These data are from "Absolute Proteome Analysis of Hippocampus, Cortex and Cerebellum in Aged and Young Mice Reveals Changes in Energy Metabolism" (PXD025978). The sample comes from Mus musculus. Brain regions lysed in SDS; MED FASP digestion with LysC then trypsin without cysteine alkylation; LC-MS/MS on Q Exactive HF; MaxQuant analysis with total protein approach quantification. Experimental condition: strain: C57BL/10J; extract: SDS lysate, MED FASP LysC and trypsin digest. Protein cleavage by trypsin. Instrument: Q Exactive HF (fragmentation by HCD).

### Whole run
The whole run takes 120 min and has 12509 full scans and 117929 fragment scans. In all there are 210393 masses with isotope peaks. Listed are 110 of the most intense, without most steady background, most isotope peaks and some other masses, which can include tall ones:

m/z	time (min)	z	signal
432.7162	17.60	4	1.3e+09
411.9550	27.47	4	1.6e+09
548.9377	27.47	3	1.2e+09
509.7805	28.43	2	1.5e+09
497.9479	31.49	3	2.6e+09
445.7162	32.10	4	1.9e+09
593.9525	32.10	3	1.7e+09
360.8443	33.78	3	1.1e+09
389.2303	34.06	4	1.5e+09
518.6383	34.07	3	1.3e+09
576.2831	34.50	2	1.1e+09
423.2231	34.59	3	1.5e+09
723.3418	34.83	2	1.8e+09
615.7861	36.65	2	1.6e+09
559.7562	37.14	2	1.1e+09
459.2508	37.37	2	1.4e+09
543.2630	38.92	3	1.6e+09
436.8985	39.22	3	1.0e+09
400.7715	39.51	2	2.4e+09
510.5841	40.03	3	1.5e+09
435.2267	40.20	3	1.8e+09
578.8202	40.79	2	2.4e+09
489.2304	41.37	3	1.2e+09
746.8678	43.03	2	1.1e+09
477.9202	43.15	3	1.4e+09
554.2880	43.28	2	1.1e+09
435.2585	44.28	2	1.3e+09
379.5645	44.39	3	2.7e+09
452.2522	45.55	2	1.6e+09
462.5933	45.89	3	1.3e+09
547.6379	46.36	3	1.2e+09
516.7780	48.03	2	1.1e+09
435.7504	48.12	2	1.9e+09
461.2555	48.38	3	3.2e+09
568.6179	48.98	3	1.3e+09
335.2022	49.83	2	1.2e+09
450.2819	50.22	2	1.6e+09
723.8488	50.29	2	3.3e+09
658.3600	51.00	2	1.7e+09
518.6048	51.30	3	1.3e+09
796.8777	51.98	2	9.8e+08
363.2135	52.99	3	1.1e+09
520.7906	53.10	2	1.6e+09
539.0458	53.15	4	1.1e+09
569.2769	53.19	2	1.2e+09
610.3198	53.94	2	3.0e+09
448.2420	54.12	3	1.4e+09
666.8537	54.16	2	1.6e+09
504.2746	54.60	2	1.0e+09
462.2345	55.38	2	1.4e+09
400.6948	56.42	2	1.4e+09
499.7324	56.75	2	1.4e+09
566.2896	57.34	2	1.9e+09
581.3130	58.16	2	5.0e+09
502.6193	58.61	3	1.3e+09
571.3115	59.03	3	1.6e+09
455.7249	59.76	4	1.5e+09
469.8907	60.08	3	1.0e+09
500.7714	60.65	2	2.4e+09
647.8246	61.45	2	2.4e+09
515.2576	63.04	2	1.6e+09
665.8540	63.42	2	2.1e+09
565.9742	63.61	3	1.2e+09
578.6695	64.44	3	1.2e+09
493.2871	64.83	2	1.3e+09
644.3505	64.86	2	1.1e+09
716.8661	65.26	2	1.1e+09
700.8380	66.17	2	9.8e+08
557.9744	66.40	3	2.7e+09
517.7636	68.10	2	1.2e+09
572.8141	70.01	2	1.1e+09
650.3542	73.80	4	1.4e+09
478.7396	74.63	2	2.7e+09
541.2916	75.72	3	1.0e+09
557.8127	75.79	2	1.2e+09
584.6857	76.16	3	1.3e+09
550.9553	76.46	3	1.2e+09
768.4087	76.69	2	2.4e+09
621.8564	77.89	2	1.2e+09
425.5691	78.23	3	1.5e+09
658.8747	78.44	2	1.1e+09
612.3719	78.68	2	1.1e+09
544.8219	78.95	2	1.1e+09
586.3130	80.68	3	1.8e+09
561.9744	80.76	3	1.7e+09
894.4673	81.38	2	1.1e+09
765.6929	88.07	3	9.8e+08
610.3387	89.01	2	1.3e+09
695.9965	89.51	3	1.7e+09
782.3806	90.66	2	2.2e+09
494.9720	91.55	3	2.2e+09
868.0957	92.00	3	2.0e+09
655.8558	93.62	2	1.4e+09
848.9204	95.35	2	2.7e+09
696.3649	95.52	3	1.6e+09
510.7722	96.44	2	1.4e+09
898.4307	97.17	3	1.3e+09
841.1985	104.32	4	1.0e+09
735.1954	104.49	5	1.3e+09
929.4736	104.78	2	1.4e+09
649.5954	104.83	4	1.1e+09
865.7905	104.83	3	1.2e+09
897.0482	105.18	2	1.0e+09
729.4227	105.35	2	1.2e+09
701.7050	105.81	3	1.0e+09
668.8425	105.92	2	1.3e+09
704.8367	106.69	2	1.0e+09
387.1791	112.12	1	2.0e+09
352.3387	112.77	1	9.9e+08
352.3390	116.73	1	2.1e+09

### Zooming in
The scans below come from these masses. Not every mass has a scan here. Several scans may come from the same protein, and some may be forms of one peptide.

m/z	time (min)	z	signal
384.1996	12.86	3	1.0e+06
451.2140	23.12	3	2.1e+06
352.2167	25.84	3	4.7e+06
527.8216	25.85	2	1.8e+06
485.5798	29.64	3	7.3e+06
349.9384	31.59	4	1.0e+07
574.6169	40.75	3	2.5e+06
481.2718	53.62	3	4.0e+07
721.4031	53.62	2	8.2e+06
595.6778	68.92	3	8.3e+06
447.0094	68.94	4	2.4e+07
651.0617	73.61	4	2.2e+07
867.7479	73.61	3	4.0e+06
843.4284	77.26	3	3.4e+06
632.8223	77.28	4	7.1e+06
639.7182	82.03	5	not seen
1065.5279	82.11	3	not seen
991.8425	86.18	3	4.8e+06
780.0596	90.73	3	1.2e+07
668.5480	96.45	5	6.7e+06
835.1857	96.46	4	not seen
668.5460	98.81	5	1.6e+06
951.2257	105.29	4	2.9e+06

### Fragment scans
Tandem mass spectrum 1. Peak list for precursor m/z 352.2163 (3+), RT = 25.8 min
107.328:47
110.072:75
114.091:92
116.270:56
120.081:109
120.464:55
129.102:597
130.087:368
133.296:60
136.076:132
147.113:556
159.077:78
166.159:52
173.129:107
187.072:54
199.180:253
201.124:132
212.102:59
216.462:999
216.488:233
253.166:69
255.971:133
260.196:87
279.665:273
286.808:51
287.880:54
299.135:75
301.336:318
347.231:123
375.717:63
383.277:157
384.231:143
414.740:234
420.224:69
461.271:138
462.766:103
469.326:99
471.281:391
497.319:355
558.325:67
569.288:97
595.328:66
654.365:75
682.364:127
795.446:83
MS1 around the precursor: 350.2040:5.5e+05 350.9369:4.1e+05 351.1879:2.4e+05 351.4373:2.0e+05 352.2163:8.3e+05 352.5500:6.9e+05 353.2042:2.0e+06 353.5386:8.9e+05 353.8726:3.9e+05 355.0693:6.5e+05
Sequence: LIRNPNSLK
Confidence: firm
From: Ephrin type-A receptor 4 (Epha4, Q03137)
Peak annotations:
mz,ion
147.11,y1
260.20,y2
347.23,y3
461.27,y4
558.33,y5
279.67,y5^2+
414.74,y7^2+
471.28,y8^2+
383.28,b3
497.32,b4
795.45,b7
129.10,y1-18
130.09,y1-17
654.37,y6-18
462.77,y8-17^2+
199.18,a2
469.33,a4
173.13,internal SL-28
201.12,internal SL
212.10,internal NP
299.14,internal PNS

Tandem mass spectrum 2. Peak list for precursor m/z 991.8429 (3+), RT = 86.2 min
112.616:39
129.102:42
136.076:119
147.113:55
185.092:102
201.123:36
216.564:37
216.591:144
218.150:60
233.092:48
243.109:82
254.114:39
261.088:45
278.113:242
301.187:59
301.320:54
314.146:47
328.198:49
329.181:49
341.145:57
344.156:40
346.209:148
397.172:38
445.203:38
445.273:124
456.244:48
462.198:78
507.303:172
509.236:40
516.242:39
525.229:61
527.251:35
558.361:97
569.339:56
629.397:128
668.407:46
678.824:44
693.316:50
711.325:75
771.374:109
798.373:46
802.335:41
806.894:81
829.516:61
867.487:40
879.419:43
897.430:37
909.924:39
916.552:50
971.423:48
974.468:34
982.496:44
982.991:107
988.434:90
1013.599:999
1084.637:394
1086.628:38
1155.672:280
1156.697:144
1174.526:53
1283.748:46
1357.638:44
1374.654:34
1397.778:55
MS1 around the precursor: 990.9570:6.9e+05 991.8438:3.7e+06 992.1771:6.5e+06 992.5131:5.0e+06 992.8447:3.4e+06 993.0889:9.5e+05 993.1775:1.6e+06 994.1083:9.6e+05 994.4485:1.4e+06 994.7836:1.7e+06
Sequence: YNPSPDQSVSVTVTTNQAAPSSIALVQAK
Confidence: firm
From: Ephrin type-A receptor 4 (Epha4, Q03137)
Peak annotations:
mz,ion
147.11,y1
218.15,y2
346.21,y3
445.27,y4
558.36,y5
629.40,y6
829.52,y8
916.55,y9
1013.60,y10
507.30,y10^2+
1084.64,y11
1155.67,y12
1397.78,y14
278.11,b2
462.20,b4
802.34,b7
988.43,b9
1174.53,b11
1374.65,b13
129.10,y1-18
201.12,y2-17
328.20,y3-18
329.18,y3-17
569.34,y12-18^2+
261.09,b2-17
1357.64,b13-17
185.09,internal PS
243.11,internal NQ
314.15,internal NQA
341.15,internal PDQ
344.16,internal TNQ
397.17,internal PSPD
445.20,internal TTNQ
456.24,internal PSSIA
525.23,internal PSPDQ
136.08,immonium Y

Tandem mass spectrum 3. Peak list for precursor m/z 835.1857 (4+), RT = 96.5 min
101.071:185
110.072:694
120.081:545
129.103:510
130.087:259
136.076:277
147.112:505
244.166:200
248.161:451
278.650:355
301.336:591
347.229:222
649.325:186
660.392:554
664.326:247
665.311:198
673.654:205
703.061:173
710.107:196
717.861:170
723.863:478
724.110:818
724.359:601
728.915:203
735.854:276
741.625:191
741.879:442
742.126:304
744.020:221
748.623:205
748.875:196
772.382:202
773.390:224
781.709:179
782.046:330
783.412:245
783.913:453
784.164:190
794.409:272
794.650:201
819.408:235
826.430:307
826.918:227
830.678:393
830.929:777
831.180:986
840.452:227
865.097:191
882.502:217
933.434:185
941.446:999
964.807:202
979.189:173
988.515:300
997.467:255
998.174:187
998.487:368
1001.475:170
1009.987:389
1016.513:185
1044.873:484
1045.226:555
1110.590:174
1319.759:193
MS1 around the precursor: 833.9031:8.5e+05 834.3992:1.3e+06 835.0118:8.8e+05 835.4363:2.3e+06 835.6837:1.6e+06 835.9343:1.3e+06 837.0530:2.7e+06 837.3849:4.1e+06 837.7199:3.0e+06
Sequence: QRRDFLSEASIMGQFDHPNIIHLEGVVTK
Confidence: good
From: Ephrin type-A receptor 4 (Epha4, Q03137)
Peak annotations:
mz,ion
147.11,y1
248.16,y2
347.23,y3
882.50,y8
1319.76,y12
660.39,y12^2+
728.92,y13^2+
278.65,b4^2+
717.86,b12^2+
941.45,b16^2+
1009.99,b17^2+
673.65,b17^3+
744.02,b19^3+
781.71,b20^3+
819.41,b21^3+
865.10,b22^3+
964.81,b25^3+
129.10,y1-18
130.09,y1-17
1001.48,b17-17^2+
101.07,a1
830.68,precursor-18^4+
830.93,precursor-17^4+
110.07,immonium H
120.08,immonium F
782.05,b20^3+ isotope
831.18,precursor-17^4+ isotope

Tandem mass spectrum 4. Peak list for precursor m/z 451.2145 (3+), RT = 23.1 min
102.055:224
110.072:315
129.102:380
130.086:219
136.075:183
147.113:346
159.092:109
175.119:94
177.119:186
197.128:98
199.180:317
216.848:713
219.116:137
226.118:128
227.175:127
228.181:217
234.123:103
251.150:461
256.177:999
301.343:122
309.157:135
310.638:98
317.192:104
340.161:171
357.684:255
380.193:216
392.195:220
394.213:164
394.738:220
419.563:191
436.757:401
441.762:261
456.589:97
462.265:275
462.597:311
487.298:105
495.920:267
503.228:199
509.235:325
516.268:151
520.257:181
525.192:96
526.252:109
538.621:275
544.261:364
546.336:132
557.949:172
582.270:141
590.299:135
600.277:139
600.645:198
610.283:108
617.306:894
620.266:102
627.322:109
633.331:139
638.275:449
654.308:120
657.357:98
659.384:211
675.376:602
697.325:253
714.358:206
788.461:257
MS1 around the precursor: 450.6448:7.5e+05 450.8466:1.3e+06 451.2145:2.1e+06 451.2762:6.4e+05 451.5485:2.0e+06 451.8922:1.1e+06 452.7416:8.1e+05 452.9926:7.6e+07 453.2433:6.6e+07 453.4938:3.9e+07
Sequence: unidentified

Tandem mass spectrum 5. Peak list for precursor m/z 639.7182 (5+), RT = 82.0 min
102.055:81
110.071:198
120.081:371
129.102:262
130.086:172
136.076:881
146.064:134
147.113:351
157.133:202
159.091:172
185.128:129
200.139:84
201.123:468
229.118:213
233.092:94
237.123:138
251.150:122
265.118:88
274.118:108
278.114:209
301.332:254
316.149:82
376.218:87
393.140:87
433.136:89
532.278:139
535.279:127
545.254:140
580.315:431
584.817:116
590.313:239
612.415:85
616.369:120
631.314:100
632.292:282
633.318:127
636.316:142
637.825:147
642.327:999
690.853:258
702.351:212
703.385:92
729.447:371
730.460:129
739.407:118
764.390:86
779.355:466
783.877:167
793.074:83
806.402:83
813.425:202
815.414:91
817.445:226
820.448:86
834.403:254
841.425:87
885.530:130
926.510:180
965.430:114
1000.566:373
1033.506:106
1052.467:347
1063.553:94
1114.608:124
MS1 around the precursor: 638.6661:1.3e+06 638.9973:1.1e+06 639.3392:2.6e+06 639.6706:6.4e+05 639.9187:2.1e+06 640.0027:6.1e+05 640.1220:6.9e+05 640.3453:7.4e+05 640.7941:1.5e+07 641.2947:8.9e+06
Sequence: HLNQGVRTYVDPFTYEDPNQAVREFAK
Confidence: good
From: Ephrin type-A receptor 4 (Epha4, Q03137)
Peak annotations:
mz,ion
147.11,y1
580.32,y10^2+
637.83,y11^2+
702.35,y12^2+
783.88,y13^2+
834.40,y14^2+
251.15,b2
535.28,b9^2+
584.82,b10^2+
642.33,b11^2+
690.85,b12^2+
764.39,b13^2+
129.10,y1-18
130.09,y1-17
200.14,y2-18
201.12,y2-17
633.32,b11-18^2+
806.40,b14-17^2+
636.32,precursor-17^5+
237.12,internal TY-28
265.12,internal TY
102.06,immonium E
110.07,immonium H
120.08,immonium F
136.08,immonium Y

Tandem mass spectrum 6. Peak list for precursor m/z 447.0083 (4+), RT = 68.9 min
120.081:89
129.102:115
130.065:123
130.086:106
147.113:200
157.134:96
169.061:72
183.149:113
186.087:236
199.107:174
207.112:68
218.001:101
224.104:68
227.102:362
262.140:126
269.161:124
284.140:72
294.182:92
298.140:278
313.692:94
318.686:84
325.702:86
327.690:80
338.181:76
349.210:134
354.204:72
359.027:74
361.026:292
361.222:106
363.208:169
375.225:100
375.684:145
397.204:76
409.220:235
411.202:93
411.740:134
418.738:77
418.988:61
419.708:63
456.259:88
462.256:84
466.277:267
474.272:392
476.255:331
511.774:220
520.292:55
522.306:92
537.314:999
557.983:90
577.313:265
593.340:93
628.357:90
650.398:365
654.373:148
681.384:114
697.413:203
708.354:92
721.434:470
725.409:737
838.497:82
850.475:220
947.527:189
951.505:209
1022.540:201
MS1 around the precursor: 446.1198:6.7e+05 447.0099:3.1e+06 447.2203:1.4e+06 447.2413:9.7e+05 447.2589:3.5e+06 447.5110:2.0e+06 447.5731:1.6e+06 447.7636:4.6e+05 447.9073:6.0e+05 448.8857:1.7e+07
Sequence: IPIRWTAPEAIAYRK
Confidence: firm
From: Ephrin type-A receptor 4 (Epha4, Q03137) (or a close relative)
Peak annotations:
mz,ion
147.11,y1
466.28,y3
537.31,y4
269.16,y4^2+
650.40,y5
325.70,y5^2+
721.43,y6
361.22,y6^2+
850.48,y7
947.53,y8
474.27,y8^2+
557.98,y14^3+
418.74,y14^4+
838.50,b7
129.10,y1-18
130.09,y1-17
520.29,y4-17
375.23,b6-18^2+
183.15,a2
298.14,internal APE
654.37,internal PIRWT
725.41,internal PIRWTA
418.99,y14^4+ isotope

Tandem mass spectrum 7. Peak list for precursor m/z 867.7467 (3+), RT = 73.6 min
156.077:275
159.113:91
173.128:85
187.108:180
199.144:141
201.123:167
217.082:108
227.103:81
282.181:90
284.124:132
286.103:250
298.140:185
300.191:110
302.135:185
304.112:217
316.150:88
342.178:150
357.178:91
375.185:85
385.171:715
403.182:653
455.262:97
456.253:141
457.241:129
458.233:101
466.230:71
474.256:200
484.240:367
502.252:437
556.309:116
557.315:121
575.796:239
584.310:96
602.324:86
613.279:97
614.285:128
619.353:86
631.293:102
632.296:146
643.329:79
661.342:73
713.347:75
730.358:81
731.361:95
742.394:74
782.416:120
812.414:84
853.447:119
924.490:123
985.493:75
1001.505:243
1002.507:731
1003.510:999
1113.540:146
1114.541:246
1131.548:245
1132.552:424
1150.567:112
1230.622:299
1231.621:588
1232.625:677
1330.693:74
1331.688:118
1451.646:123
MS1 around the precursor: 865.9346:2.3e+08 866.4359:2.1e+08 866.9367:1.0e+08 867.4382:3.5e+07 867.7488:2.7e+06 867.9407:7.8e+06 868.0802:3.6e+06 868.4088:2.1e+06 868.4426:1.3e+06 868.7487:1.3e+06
Sequence: VSDFGMSRVLEDDPEAAYTTRGGK
Confidence: good
From: Ephrin type-A receptor 4 (Epha4, Q03137)
Peak annotations:
mz,ion
619.35,y6
782.42,y7
853.45,y8
924.49,y9
575.80,y11^2+
187.11,b2
302.14,b3
1451.65,b13
602.32,y6-17
284.12,b3-18
159.11,a2

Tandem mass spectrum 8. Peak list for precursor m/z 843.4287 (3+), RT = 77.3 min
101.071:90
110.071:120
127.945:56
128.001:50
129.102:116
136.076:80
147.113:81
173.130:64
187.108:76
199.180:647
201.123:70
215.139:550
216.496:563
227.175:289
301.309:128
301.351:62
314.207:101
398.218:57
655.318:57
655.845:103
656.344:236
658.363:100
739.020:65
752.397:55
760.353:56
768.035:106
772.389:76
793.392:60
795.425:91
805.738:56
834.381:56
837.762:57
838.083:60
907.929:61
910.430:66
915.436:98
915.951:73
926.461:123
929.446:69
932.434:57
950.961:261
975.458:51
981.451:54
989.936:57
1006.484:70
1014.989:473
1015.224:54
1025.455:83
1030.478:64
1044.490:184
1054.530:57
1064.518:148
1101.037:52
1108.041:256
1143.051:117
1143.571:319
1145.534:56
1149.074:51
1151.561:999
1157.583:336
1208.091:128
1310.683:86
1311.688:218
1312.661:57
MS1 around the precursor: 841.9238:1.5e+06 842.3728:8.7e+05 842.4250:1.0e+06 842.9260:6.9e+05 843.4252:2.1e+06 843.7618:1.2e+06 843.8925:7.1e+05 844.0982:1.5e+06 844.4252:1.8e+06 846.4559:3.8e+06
Sequence: ILSSVQAMRTQMQQMHGRMVPV
Confidence: firm
From: Ephrin type-A receptor 4 (Epha4, Q03137)
Peak annotations:
mz,ion
215.14,y2
658.36,y6
795.43,y7
398.22,y7^2+
926.46,y8
1054.53,y9
915.44,y15^2+
950.96,y16^2+
1014.99,y17^2+
1064.52,y18^2+
1151.56,y20^2+
768.04,y20^3+
1208.09,y21^2+
805.74,y21^3+
227.18,b2
314.21,b3
1108.04,b19^2+
1157.58,b20^2+
1006.48,y17-17^2+
1143.05,y20-17^2+
793.39,b14-17^2+
1149.07,b20-17^2+
199.18,a2
837.76,precursor-17^3+
173.13,internal LS-28
187.11,internal SV
201.12,internal LS
101.07,immonium Q
110.07,immonium H

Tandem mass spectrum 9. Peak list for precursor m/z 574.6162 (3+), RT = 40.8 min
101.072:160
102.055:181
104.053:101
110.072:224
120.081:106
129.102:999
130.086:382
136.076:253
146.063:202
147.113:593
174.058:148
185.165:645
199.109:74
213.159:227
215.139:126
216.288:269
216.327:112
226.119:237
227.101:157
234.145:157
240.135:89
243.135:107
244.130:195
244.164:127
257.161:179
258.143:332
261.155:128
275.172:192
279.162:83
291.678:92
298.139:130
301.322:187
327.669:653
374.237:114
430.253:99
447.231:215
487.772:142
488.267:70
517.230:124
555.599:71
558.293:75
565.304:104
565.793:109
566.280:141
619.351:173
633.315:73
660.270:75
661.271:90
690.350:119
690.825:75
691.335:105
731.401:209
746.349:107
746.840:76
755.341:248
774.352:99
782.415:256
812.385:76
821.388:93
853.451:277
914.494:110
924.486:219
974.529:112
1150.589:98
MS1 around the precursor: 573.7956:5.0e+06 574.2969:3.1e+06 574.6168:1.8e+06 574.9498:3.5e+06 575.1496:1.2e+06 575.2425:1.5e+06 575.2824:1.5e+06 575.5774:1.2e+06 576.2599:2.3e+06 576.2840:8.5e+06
Relative to scan 7, the neutral mass is about 879.39 Da lighter. Recurring here: scan 7's y6, y7, y8 and y9.
Sequence: VLEDDPEAAYTTRGGK
Confidence: firm
From: Ephrin type-A receptor 4 (Epha4, Q03137) (or a close relative)
Peak annotations:
mz,ion
147.11,y1
261.16,y3
619.35,y6
782.42,y7
853.45,y8
924.49,y9
1150.59,y11
633.32,y12^2+
690.83,y13^2+
755.34,y14^2+
213.16,b2
129.10,y1-18
130.09,y1-17
244.13,y3-17
185.17,a2
298.14,internal PEA
102.06,immonium E
136.08,immonium Y

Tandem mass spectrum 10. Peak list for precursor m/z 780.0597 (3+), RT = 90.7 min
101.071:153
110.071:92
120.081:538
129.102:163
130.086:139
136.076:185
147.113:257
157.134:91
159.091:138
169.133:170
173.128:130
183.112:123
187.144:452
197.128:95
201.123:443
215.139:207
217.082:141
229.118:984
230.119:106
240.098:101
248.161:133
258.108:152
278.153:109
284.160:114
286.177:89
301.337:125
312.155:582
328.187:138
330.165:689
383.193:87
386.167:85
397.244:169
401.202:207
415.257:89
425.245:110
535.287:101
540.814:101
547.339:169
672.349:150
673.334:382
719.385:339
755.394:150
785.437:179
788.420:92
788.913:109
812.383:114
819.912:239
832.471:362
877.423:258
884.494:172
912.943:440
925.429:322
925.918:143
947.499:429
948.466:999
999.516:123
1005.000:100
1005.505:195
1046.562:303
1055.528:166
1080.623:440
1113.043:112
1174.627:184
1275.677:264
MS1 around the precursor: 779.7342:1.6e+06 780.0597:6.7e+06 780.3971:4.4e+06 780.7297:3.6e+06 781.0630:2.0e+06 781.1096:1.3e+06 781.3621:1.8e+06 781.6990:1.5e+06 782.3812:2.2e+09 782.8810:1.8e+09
Sequence: IDTIAADESFTQVDIGDRIMK
Confidence: firm
From: Ephrin type-A receptor 4 (Epha4, Q03137)
Peak annotations:
mz,ion
147.11,y1
278.15,y2
547.34,y4
719.39,y6
832.47,y7
947.50,y8
1046.56,y9
1174.63,y10
1275.68,y11
755.39,y13^2+
819.91,y14^2+
877.42,y15^2+
912.94,y16^2+
948.47,y17^2+
1005.00,y18^2+
1055.53,y19^2+
1113.04,y20^2+
229.12,b2
330.17,b3
129.10,y1-18
130.09,y1-17
312.16,b3-18
425.25,b4-18
201.12,a2
187.14,internal TI-28
197.13,internal TI-18
215.14,internal TI
217.08,internal DT
258.11,internal AAD
286.18,internal TIA
328.19,internal VDI
401.20,internal DTIA
101.07,immonium Q
120.08,immonium F
1005.51,y18^2+ isotope

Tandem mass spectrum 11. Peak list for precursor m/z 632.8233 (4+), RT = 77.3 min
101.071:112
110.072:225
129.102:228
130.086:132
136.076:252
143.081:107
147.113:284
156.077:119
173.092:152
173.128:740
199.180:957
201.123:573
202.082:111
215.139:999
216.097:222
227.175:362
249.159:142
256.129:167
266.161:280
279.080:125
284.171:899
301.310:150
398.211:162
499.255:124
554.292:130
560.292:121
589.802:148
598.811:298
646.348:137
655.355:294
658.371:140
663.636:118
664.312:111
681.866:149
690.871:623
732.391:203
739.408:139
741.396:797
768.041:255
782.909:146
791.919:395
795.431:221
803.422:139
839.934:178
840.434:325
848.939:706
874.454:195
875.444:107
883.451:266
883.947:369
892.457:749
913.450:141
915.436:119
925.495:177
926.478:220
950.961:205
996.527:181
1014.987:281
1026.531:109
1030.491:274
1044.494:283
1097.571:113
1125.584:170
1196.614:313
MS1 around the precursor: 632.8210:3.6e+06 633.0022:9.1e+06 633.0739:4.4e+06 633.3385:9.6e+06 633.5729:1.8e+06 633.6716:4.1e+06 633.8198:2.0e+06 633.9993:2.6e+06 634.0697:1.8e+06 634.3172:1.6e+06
The same neutral mass as scan 8, in a different charge state and at about the same time. The peaks in common include that scan's y2, y6, y7, y8, y15^2+, y16^2+, y17^2+ and y20^3+.
Sequence: ILSSVQAMRTQMQQMHGRMVPV
Confidence: good
From: Ephrin type-A receptor 4 (Epha4, Q03137)
Peak annotations:
mz,ion
215.14,y2
658.37,y6
795.43,y7
926.48,y8
915.44,y15^2+
950.96,y16^2+
1014.99,y17^2+
768.04,y20^3+
227.18,b2
199.18,a2
101.07,immonium Q
110.07,immonium H

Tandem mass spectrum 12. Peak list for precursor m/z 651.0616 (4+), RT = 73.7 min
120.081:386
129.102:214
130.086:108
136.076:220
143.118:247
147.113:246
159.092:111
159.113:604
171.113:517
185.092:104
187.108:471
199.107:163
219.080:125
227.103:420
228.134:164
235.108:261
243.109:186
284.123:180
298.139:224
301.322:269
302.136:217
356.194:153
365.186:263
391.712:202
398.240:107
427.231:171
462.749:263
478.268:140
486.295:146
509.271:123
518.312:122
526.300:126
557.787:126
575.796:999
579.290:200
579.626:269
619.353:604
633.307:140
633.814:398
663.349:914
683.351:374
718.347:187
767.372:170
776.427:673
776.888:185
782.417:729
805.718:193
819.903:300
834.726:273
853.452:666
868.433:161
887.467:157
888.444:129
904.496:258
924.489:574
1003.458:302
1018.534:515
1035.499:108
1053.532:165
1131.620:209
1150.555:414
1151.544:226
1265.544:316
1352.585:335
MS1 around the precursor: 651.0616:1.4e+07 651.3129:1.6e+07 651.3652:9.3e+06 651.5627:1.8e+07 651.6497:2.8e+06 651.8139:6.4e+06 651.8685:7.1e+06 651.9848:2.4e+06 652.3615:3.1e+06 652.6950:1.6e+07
Same neutral mass as scan 7, in a different charge state and at about the same time. Shared peaks include that scan's b2, b3, y6, y7, y8, y9 and y11^2+.
Sequence: VSDFGMSRVLEDDPEAAYTTRGGK
Confidence: firm
From: Ephrin type-A receptor 4 (Epha4, Q03137)
Peak annotations:
mz,ion
147.11,y1
619.35,y6
782.42,y7
391.71,y7^2+
853.45,y8
427.23,y8^2+
924.49,y9
462.75,y9^2+
1053.53,y10
575.80,y11^2+
633.31,y12^2+
718.35,y20^3+
1150.56,y21^2+
767.37,y21^3+
805.72,y22^3+
834.73,y23^3+
187.11,b2
302.14,b3
129.10,y1-18
130.09,y1-17
284.12,b3-18
159.11,a2
199.11,internal PE-28
219.08,internal MS
227.10,internal PE
235.11,internal AY
298.14,internal PEA
120.08,immonium F
136.08,immonium Y
Looks chimeric with: VALNQIGQISMK, 2+, precursor 651.37. Ions: b2 171.11, y3 365.19, b4 398.24, y4 478.27, b5 526.30, y6 663.35, y8 904.50, y9 1018.53, y10 1131.62

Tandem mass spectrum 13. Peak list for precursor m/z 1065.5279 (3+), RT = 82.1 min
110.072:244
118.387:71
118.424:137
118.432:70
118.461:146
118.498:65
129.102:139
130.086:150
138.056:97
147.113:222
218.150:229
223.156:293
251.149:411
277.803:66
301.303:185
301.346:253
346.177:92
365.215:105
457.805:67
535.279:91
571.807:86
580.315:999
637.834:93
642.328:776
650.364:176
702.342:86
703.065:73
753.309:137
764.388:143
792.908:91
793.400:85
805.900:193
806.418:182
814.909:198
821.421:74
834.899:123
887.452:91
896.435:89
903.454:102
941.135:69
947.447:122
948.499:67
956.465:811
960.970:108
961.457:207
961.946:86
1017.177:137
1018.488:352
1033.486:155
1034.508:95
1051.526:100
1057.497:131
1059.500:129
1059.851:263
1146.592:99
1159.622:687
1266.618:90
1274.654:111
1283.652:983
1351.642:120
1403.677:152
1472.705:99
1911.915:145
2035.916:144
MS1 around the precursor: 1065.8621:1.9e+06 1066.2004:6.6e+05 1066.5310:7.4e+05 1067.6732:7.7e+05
The same neutral mass as scan 5, at another charge and at about the same time. Shared peaks include that scan's b2, b9^2+, b11^2+, b13^2+, y1, y10^2+, y11^2+ and y12^2+.
Sequence: HLNQGVRTYVDPFTYEDPNQAVREFAK
Confidence: firm
From: Ephrin type-A receptor 4 (Epha4, Q03137)
Peak annotations:
mz,ion
147.11,y1
218.15,y2
365.22,y3
650.36,y5
1159.62,y10
580.32,y10^2+
1274.65,y11
637.83,y11^2+
1403.68,y12
702.34,y12^2+
1911.92,y16
956.47,y16^2+
1351.64,y23^2+
1472.71,y25^2+
251.15,b2
535.28,b9^2+
1283.65,b11
642.33,b11^2+
764.39,b13^2+
814.91,b14^2+
896.44,b15^2+
960.97,b16^2+
2035.92,b17
1018.49,b17^2+
129.10,y1-18
130.09,y1-17
571.81,y10-17^2+
947.45,y16-18^2+
1051.53,b9-18
1266.62,b11-17
805.90,b14-18^2+
887.45,b15-18^2+
223.16,a2
1059.85,precursor-17^3+
346.18,internal PFT
753.31,internal PFTYED
110.07,immonium H

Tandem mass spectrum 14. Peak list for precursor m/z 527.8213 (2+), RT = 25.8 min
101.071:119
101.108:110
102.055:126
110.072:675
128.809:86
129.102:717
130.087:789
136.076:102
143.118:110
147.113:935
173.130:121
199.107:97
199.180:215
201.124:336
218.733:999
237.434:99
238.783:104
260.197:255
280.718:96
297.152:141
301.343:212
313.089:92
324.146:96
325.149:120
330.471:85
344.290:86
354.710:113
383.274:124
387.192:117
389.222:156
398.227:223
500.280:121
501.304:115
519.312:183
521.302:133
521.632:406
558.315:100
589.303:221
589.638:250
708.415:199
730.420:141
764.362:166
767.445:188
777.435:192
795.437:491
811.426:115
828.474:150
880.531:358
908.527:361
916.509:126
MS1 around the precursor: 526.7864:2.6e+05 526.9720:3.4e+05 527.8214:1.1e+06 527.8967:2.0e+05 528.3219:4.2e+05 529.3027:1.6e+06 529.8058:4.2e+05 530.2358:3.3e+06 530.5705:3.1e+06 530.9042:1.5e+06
The same neutral mass as scan 1, at another charge and at about the same time. The peaks in common include scan 1's b3, b7, y1, y2 and y5.
Sequence: LIRNPNSLK
Confidence: firm
From: Ephrin type-A receptor 4 (Epha4, Q03137)
Peak annotations:
mz,ion
147.11,y1
260.20,y2
558.32,y5
828.47,y7
383.27,b3
708.42,b6
354.71,b6^2+
795.44,b7
398.23,b7^2+
908.53,b8
129.10,y1-18
130.09,y1-17
777.44,b7-18
389.22,b7-18^2+
199.18,a2
767.45,a7
880.53,a8
519.31,precursor-17^2+
101.11,immonium K

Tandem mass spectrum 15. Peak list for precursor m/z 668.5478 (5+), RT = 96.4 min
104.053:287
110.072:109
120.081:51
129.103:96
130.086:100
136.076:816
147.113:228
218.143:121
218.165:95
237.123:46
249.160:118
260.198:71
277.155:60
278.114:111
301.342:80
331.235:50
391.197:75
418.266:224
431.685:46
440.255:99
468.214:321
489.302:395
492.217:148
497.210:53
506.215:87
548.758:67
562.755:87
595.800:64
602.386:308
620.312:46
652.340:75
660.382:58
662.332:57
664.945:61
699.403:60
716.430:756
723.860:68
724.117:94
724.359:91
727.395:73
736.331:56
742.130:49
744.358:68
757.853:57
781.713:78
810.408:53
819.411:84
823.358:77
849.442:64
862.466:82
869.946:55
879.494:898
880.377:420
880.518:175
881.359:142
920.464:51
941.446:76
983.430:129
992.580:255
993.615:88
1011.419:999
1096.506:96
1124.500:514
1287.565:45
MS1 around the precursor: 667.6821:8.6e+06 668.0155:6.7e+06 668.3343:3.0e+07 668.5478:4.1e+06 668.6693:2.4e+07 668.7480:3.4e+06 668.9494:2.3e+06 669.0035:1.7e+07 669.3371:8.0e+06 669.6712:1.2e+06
Sequence: QRRDFLSEASIMGQFDHPNIIHLEGVVTK at M+1
Confidence: fair
From: Ephrin type-A receptor 4 (Epha4, Q03137), if the peptide is right
Peak annotations:
mz,ion
147.11,y1
660.38,y12^2+
595.80,b10^2+
652.34,b11^2+
810.41,b14^2+
941.45,b16^2+
781.71,b20^3+
819.41,b21^3+
129.10,y1-18
130.09,y1-17
664.95,precursor-17^5+
104.05,immonium M
110.07,immonium H
120.08,immonium F

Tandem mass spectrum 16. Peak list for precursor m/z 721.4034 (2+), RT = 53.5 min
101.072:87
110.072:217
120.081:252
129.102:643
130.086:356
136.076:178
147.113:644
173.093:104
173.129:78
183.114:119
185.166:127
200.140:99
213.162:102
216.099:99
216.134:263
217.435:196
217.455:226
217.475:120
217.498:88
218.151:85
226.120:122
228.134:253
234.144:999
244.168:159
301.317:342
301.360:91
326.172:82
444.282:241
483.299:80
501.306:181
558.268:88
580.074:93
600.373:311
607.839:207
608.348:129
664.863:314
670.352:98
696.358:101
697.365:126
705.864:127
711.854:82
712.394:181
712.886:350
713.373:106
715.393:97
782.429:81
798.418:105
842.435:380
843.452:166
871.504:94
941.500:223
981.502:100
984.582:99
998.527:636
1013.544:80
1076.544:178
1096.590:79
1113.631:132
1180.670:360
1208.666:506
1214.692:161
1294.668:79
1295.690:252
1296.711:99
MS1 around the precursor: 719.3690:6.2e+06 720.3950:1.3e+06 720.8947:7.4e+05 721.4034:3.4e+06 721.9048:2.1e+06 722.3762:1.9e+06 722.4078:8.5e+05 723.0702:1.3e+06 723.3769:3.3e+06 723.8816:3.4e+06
Sequence: LNTEIRDVGPLSK
Confidence: firm
From: Ephrin type-A receptor 4 (Epha4, Q03137)
Peak annotations:
mz,ion
147.11,y1
234.14,y2
444.28,y4
501.31,y5
600.37,y6
715.39,y7
871.50,y8
984.58,y9
1113.63,y10
1214.69,y11
607.84,y11^2+
664.86,y12^2+
228.13,b2
842.44,b7
941.50,b8
998.53,b9
1208.67,b11
1295.69,b12
129.10,y1-18
130.09,y1-17
216.13,y2-18
483.30,y5-18
1096.59,y10-17
981.50,b9-17
200.14,a2
1180.67,a11
712.39,precursor-18^2+
712.89,precursor-17^2+
216.10,internal NT

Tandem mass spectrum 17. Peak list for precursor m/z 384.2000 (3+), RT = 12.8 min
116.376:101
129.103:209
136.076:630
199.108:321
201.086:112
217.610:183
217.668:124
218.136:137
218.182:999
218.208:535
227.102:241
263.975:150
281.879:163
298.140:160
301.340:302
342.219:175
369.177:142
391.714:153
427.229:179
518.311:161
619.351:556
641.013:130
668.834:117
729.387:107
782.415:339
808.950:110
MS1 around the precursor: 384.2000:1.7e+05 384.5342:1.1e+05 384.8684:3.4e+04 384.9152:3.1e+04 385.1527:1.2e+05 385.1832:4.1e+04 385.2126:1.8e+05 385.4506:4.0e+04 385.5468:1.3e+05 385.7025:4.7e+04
Compared with scan 12, the neutral mass is about 1450.64 Da lighter. Shared peaks include scan 12's y6, y7, y7^2+ and y8^2+.
Sequence: PEAAYTTRGGK
Confidence: firm
From: Ephrin type-A receptor 4 (Epha4, Q03137) (or a close relative)
Peak annotations:
mz,ion
619.35,y6
782.42,y7
391.71,y7^2+
427.23,y8^2+
227.10,b2
298.14,b3
369.18,b4
129.10,y1-18
199.11,a2
201.09,internal EA
136.08,immonium Y

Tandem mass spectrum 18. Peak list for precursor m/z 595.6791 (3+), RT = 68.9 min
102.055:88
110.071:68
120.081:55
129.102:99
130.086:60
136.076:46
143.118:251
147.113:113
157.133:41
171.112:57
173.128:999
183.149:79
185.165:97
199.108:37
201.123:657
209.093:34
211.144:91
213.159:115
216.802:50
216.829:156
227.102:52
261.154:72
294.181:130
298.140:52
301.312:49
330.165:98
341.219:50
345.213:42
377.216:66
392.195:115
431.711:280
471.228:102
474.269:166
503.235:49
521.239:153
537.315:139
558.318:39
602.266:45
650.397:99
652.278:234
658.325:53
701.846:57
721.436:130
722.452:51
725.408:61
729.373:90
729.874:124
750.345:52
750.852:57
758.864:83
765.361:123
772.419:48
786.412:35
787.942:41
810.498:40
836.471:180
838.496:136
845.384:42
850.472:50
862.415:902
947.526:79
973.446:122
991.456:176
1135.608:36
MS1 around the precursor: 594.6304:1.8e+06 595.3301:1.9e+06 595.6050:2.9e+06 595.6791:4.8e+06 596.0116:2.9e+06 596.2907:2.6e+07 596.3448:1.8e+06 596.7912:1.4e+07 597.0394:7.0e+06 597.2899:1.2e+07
The same neutral mass as scan 6, at another charge and at about the same time. Recurring here: that scan's b7, y1, y4, y5, y6, y7, y8 and y8^2+.
Sequence: IPIRWTAPEAIAYRK
Confidence: firm
From: Ephrin type-A receptor 4 (Epha4, Q03137) (or a close relative)
Peak annotations:
mz,ion
147.11,y1
537.32,y4
650.40,y5
721.44,y6
850.47,y7
947.53,y8
474.27,y8^2+
787.94,y13^2+
836.47,y14^2+
211.14,b2
838.50,b7
129.10,y1-18
130.09,y1-17
183.15,a2
810.50,a7
102.06,immonium E
136.08,immonium Y
Looks chimeric with: SLEPLMEMNK, 2+, precursor 596.29. Ions: b2 201.12, y2 261.15, b3 330.17, y3 392.20, y4 521.24, y5 652.28, y6 765.36, y7 862.42, y8 991.46

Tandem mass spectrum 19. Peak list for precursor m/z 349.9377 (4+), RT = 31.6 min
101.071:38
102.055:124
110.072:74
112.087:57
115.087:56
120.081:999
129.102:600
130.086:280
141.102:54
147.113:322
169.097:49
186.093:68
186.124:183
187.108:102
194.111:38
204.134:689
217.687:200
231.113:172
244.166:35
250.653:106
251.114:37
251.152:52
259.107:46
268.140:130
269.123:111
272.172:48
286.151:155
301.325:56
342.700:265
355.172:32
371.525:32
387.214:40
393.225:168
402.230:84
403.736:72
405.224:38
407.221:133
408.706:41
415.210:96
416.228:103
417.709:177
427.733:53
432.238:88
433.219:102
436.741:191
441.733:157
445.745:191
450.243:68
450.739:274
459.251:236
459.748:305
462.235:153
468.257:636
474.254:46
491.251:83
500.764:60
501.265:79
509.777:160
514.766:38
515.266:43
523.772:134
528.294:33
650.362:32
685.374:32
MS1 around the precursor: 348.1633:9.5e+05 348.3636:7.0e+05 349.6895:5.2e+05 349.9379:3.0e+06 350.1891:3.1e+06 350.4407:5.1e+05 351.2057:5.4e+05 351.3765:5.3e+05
Sequence: ERFIRESQFGK
Confidence: firm
From: Ephrin type-A receptor 4 (Epha4, Q03137)
Peak annotations:
mz,ion
147.11,y1
204.13,y2
286.15,b2
433.22,b3
416.23,b6^2+
459.75,b7^2+
523.77,b8^2+
129.10,y1-18
130.09,y1-17
186.12,y2-18
187.11,y2-17
462.24,y4-17
417.71,y7-17^2+
474.25,y8-17^2+
268.14,b2-18
269.12,b2-17
415.21,b3-18
528.29,b4-18
685.37,b5-17
342.70,b5-18^2+
407.22,b6-18^2+
450.74,b7-18^2+
514.77,b8-18^2+
102.06,a1
405.22,a3
101.07,immonium Q
112.09,immonium R-17
120.08,immonium F
515.27,b8-18^2+ isotope

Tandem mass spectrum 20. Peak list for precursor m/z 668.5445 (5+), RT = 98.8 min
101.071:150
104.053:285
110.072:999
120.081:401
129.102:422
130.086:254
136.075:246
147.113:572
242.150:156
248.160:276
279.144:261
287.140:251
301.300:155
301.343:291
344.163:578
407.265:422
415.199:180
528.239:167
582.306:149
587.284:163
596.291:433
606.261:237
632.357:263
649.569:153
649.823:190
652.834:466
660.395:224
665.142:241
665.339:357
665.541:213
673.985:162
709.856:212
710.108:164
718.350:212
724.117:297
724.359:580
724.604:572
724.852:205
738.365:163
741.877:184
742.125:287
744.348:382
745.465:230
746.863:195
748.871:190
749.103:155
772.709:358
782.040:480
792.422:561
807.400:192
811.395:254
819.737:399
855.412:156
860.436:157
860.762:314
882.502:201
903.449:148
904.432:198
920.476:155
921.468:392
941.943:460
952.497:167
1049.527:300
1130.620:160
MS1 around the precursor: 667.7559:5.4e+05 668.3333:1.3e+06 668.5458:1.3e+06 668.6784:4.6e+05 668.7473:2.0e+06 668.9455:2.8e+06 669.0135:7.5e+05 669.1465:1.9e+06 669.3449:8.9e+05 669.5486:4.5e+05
Sequence: Q[Deamidated]RRDFLSEASIMGQFDHPNIIHLEGVVTK
Confidence: speculative
From: Ephrin type-A receptor 4 (Epha4, Q03137), if the peptide is right
Peak annotations:
mz,ion
147.11,y1
248.16,y2
632.36,y6
882.50,y8
660.40,y12^2+
952.50,y17^2+
279.14,b4^2+
596.29,b10^2+
652.83,b11^2+
718.35,b12^2+
746.86,b13^2+
941.94,b16^2+
673.99,b17^3+
744.35,b19^3+
782.04,b20^3+
819.74,b21^3+
129.10,y1-18
130.09,y1-17
344.16,b5-17^2+
587.28,b10-18^2+
665.14,precursor-17^5+
101.07,immonium Q
104.05,immonium M
110.07,immonium H
120.08,immonium F
665.34,precursor-17^5+ isotope
665.54,precursor-17^5+ 2nd isotope

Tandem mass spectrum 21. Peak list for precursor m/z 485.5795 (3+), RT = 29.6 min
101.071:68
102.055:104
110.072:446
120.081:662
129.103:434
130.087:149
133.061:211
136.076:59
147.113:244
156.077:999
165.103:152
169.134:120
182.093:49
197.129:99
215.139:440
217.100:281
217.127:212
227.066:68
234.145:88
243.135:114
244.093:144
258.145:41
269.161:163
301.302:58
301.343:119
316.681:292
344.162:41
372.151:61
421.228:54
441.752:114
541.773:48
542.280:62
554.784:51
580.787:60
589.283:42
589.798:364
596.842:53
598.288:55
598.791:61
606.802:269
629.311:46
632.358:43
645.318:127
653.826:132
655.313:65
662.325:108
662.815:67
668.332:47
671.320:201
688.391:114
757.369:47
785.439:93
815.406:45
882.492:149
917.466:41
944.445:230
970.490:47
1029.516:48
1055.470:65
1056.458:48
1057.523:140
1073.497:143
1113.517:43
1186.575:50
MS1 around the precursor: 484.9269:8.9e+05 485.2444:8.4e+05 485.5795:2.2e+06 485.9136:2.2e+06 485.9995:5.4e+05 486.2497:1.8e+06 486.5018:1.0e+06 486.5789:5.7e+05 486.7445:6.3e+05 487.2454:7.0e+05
Sequence: KNEILSDFETMK
Confidence: fair
From: E3 ubiquitin-protein ligase TRIM13 (Trim13, Q9CYB0), if the peptide is right
Peak annotations:
mz,ion
147.11,y1
655.31,y5
542.28,y9^2+
606.80,y10^2+
243.14,b4^2+
589.28,b10^2+
129.10,y1-18
130.09,y1-17
598.29,y10-17^2+
580.79,b10-17^2+
102.06,immonium E
120.08,immonium F
598.79,y10-17^2+ isotope
Looks chimeric with: DQQAKPPPTTLEK, 3+, precursor 484.93. Ions: b2 244.09, b3 372.15, b6 668.33, y6 688.39, y7 785.44, y8 882.49

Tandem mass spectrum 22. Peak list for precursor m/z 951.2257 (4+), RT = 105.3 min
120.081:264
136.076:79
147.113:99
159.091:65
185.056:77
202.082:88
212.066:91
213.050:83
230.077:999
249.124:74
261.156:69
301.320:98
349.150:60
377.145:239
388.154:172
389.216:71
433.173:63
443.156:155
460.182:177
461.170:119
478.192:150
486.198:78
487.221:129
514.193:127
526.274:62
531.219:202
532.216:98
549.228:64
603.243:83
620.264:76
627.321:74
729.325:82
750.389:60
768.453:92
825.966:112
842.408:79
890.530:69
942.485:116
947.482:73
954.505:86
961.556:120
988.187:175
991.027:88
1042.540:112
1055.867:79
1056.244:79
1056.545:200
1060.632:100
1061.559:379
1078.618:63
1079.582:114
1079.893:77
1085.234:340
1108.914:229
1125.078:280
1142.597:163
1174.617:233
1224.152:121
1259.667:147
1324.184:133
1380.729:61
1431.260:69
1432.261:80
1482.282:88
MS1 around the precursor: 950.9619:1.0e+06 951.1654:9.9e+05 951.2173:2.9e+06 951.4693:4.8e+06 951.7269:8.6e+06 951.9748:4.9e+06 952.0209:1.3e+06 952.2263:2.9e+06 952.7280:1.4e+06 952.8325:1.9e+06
Sequence: DNFTAAGYTTLEAVVHMSQDDLARIGITAITHQNK
Confidence: firm
From: Ephrin type-A receptor 4 (Epha4, Q03137)
Peak annotations:
mz,ion
147.11,y1
261.16,y2
389.22,y3
526.27,y4
627.32,y5
768.45,y14^2+
825.97,y15^2+
991.03,y18^2+
1056.55,y19^2+
1125.08,y20^2+
750.39,y20^3+
1174.62,y21^2+
1224.15,y22^2+
1259.67,y23^2+
1324.18,y24^2+
1380.73,y25^2+
1431.26,y26^2+
954.51,y26^3+
988.19,y27^3+
1042.54,y28^3+
1061.56,y29^3+
1085.23,y30^3+
1108.91,y31^3+
1142.60,y32^3+
230.08,b2
377.15,b3
478.19,b4
549.23,b5
620.26,b6
212.07,b2-18
213.05,b2-17
460.18,b4-18
461.17,b4-17
531.22,b5-18
603.24,b6-17
202.08,a2
349.15,a3
249.12,internal FT
120.08,immonium F
136.08,immonium Y

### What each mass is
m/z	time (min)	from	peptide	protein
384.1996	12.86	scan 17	PEAAYTTRGGK	Epha4 (or a close relative)
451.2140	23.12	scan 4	unlabelled	-
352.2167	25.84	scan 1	LIRNPNSLK	Epha4
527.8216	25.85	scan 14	LIRNPNSLK	Epha4
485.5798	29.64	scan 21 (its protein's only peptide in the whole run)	KNEILSDFETMK (uncertain)	Trim13, if the peptide is right (rests on one peptide)
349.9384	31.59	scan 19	ERFIRESQFGK	Epha4
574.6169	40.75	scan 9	VLEDDPEAAYTTRGGK	Epha4 (or a close relative)
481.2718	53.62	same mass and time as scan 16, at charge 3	LNTEIRDVGPLSK	Epha4
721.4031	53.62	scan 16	LNTEIRDVGPLSK	Epha4
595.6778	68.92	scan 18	IPIRWTAPEAIAYRK	Epha4 (or a close relative)
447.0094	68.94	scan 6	IPIRWTAPEAIAYRK	Epha4 (or a close relative)
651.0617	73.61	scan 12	VSDFGMSRVLEDDPEAAYTTRGGK	Epha4
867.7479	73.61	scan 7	VSDFGMSRVLEDDPEAAYTTRGGK	Epha4
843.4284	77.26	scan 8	ILSSVQAMRTQMQQMHGRMVPV	Epha4
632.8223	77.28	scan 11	ILSSVQAMRTQMQQMHGRMVPV	Epha4
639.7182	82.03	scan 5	HLNQGVRTYVDPFTYEDPNQAVREFAK	Epha4
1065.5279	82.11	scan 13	HLNQGVRTYVDPFTYEDPNQAVREFAK	Epha4
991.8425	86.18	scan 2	YNPSPDQSVSVTVTTNQAAPSSIALVQAK	Epha4
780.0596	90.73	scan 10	IDTIAADESFTQVDIGDRIMK	Epha4
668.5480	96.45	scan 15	QRRDFLSEASIMGQFDHPNIIHLEGVVTK at M+1 (uncertain)	Epha4, if the peptide is right
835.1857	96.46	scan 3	QRRDFLSEASIMGQFDHPNIIHLEGVVTK	Epha4
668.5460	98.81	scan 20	Q[Deamidated]RRDFLSEASIMGQFDHPNIIHLEGVVTK (only a guess)	Epha4, if the peptide is right
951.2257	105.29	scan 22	DNFTAAGYTTLEAVVHMSQDDLARIGITAITHQNK	Epha4

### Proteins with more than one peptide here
- Scans 1, 2, 3, 5, 6, 7, 8, 9, 10, 11, 12, 13, 14, 16, 17, 18, 19 and 22: 13 peptides of Ephrin type-A receptor 4 (Epha4, Q03137). These scans cover residues 134-178, 422-450, 588-614, 663-691, 762-800, 881-889 and 930-986 of its 986 residues. 3 of the peptides could also come from a close relative. Scans 15 and 20 may belong here too.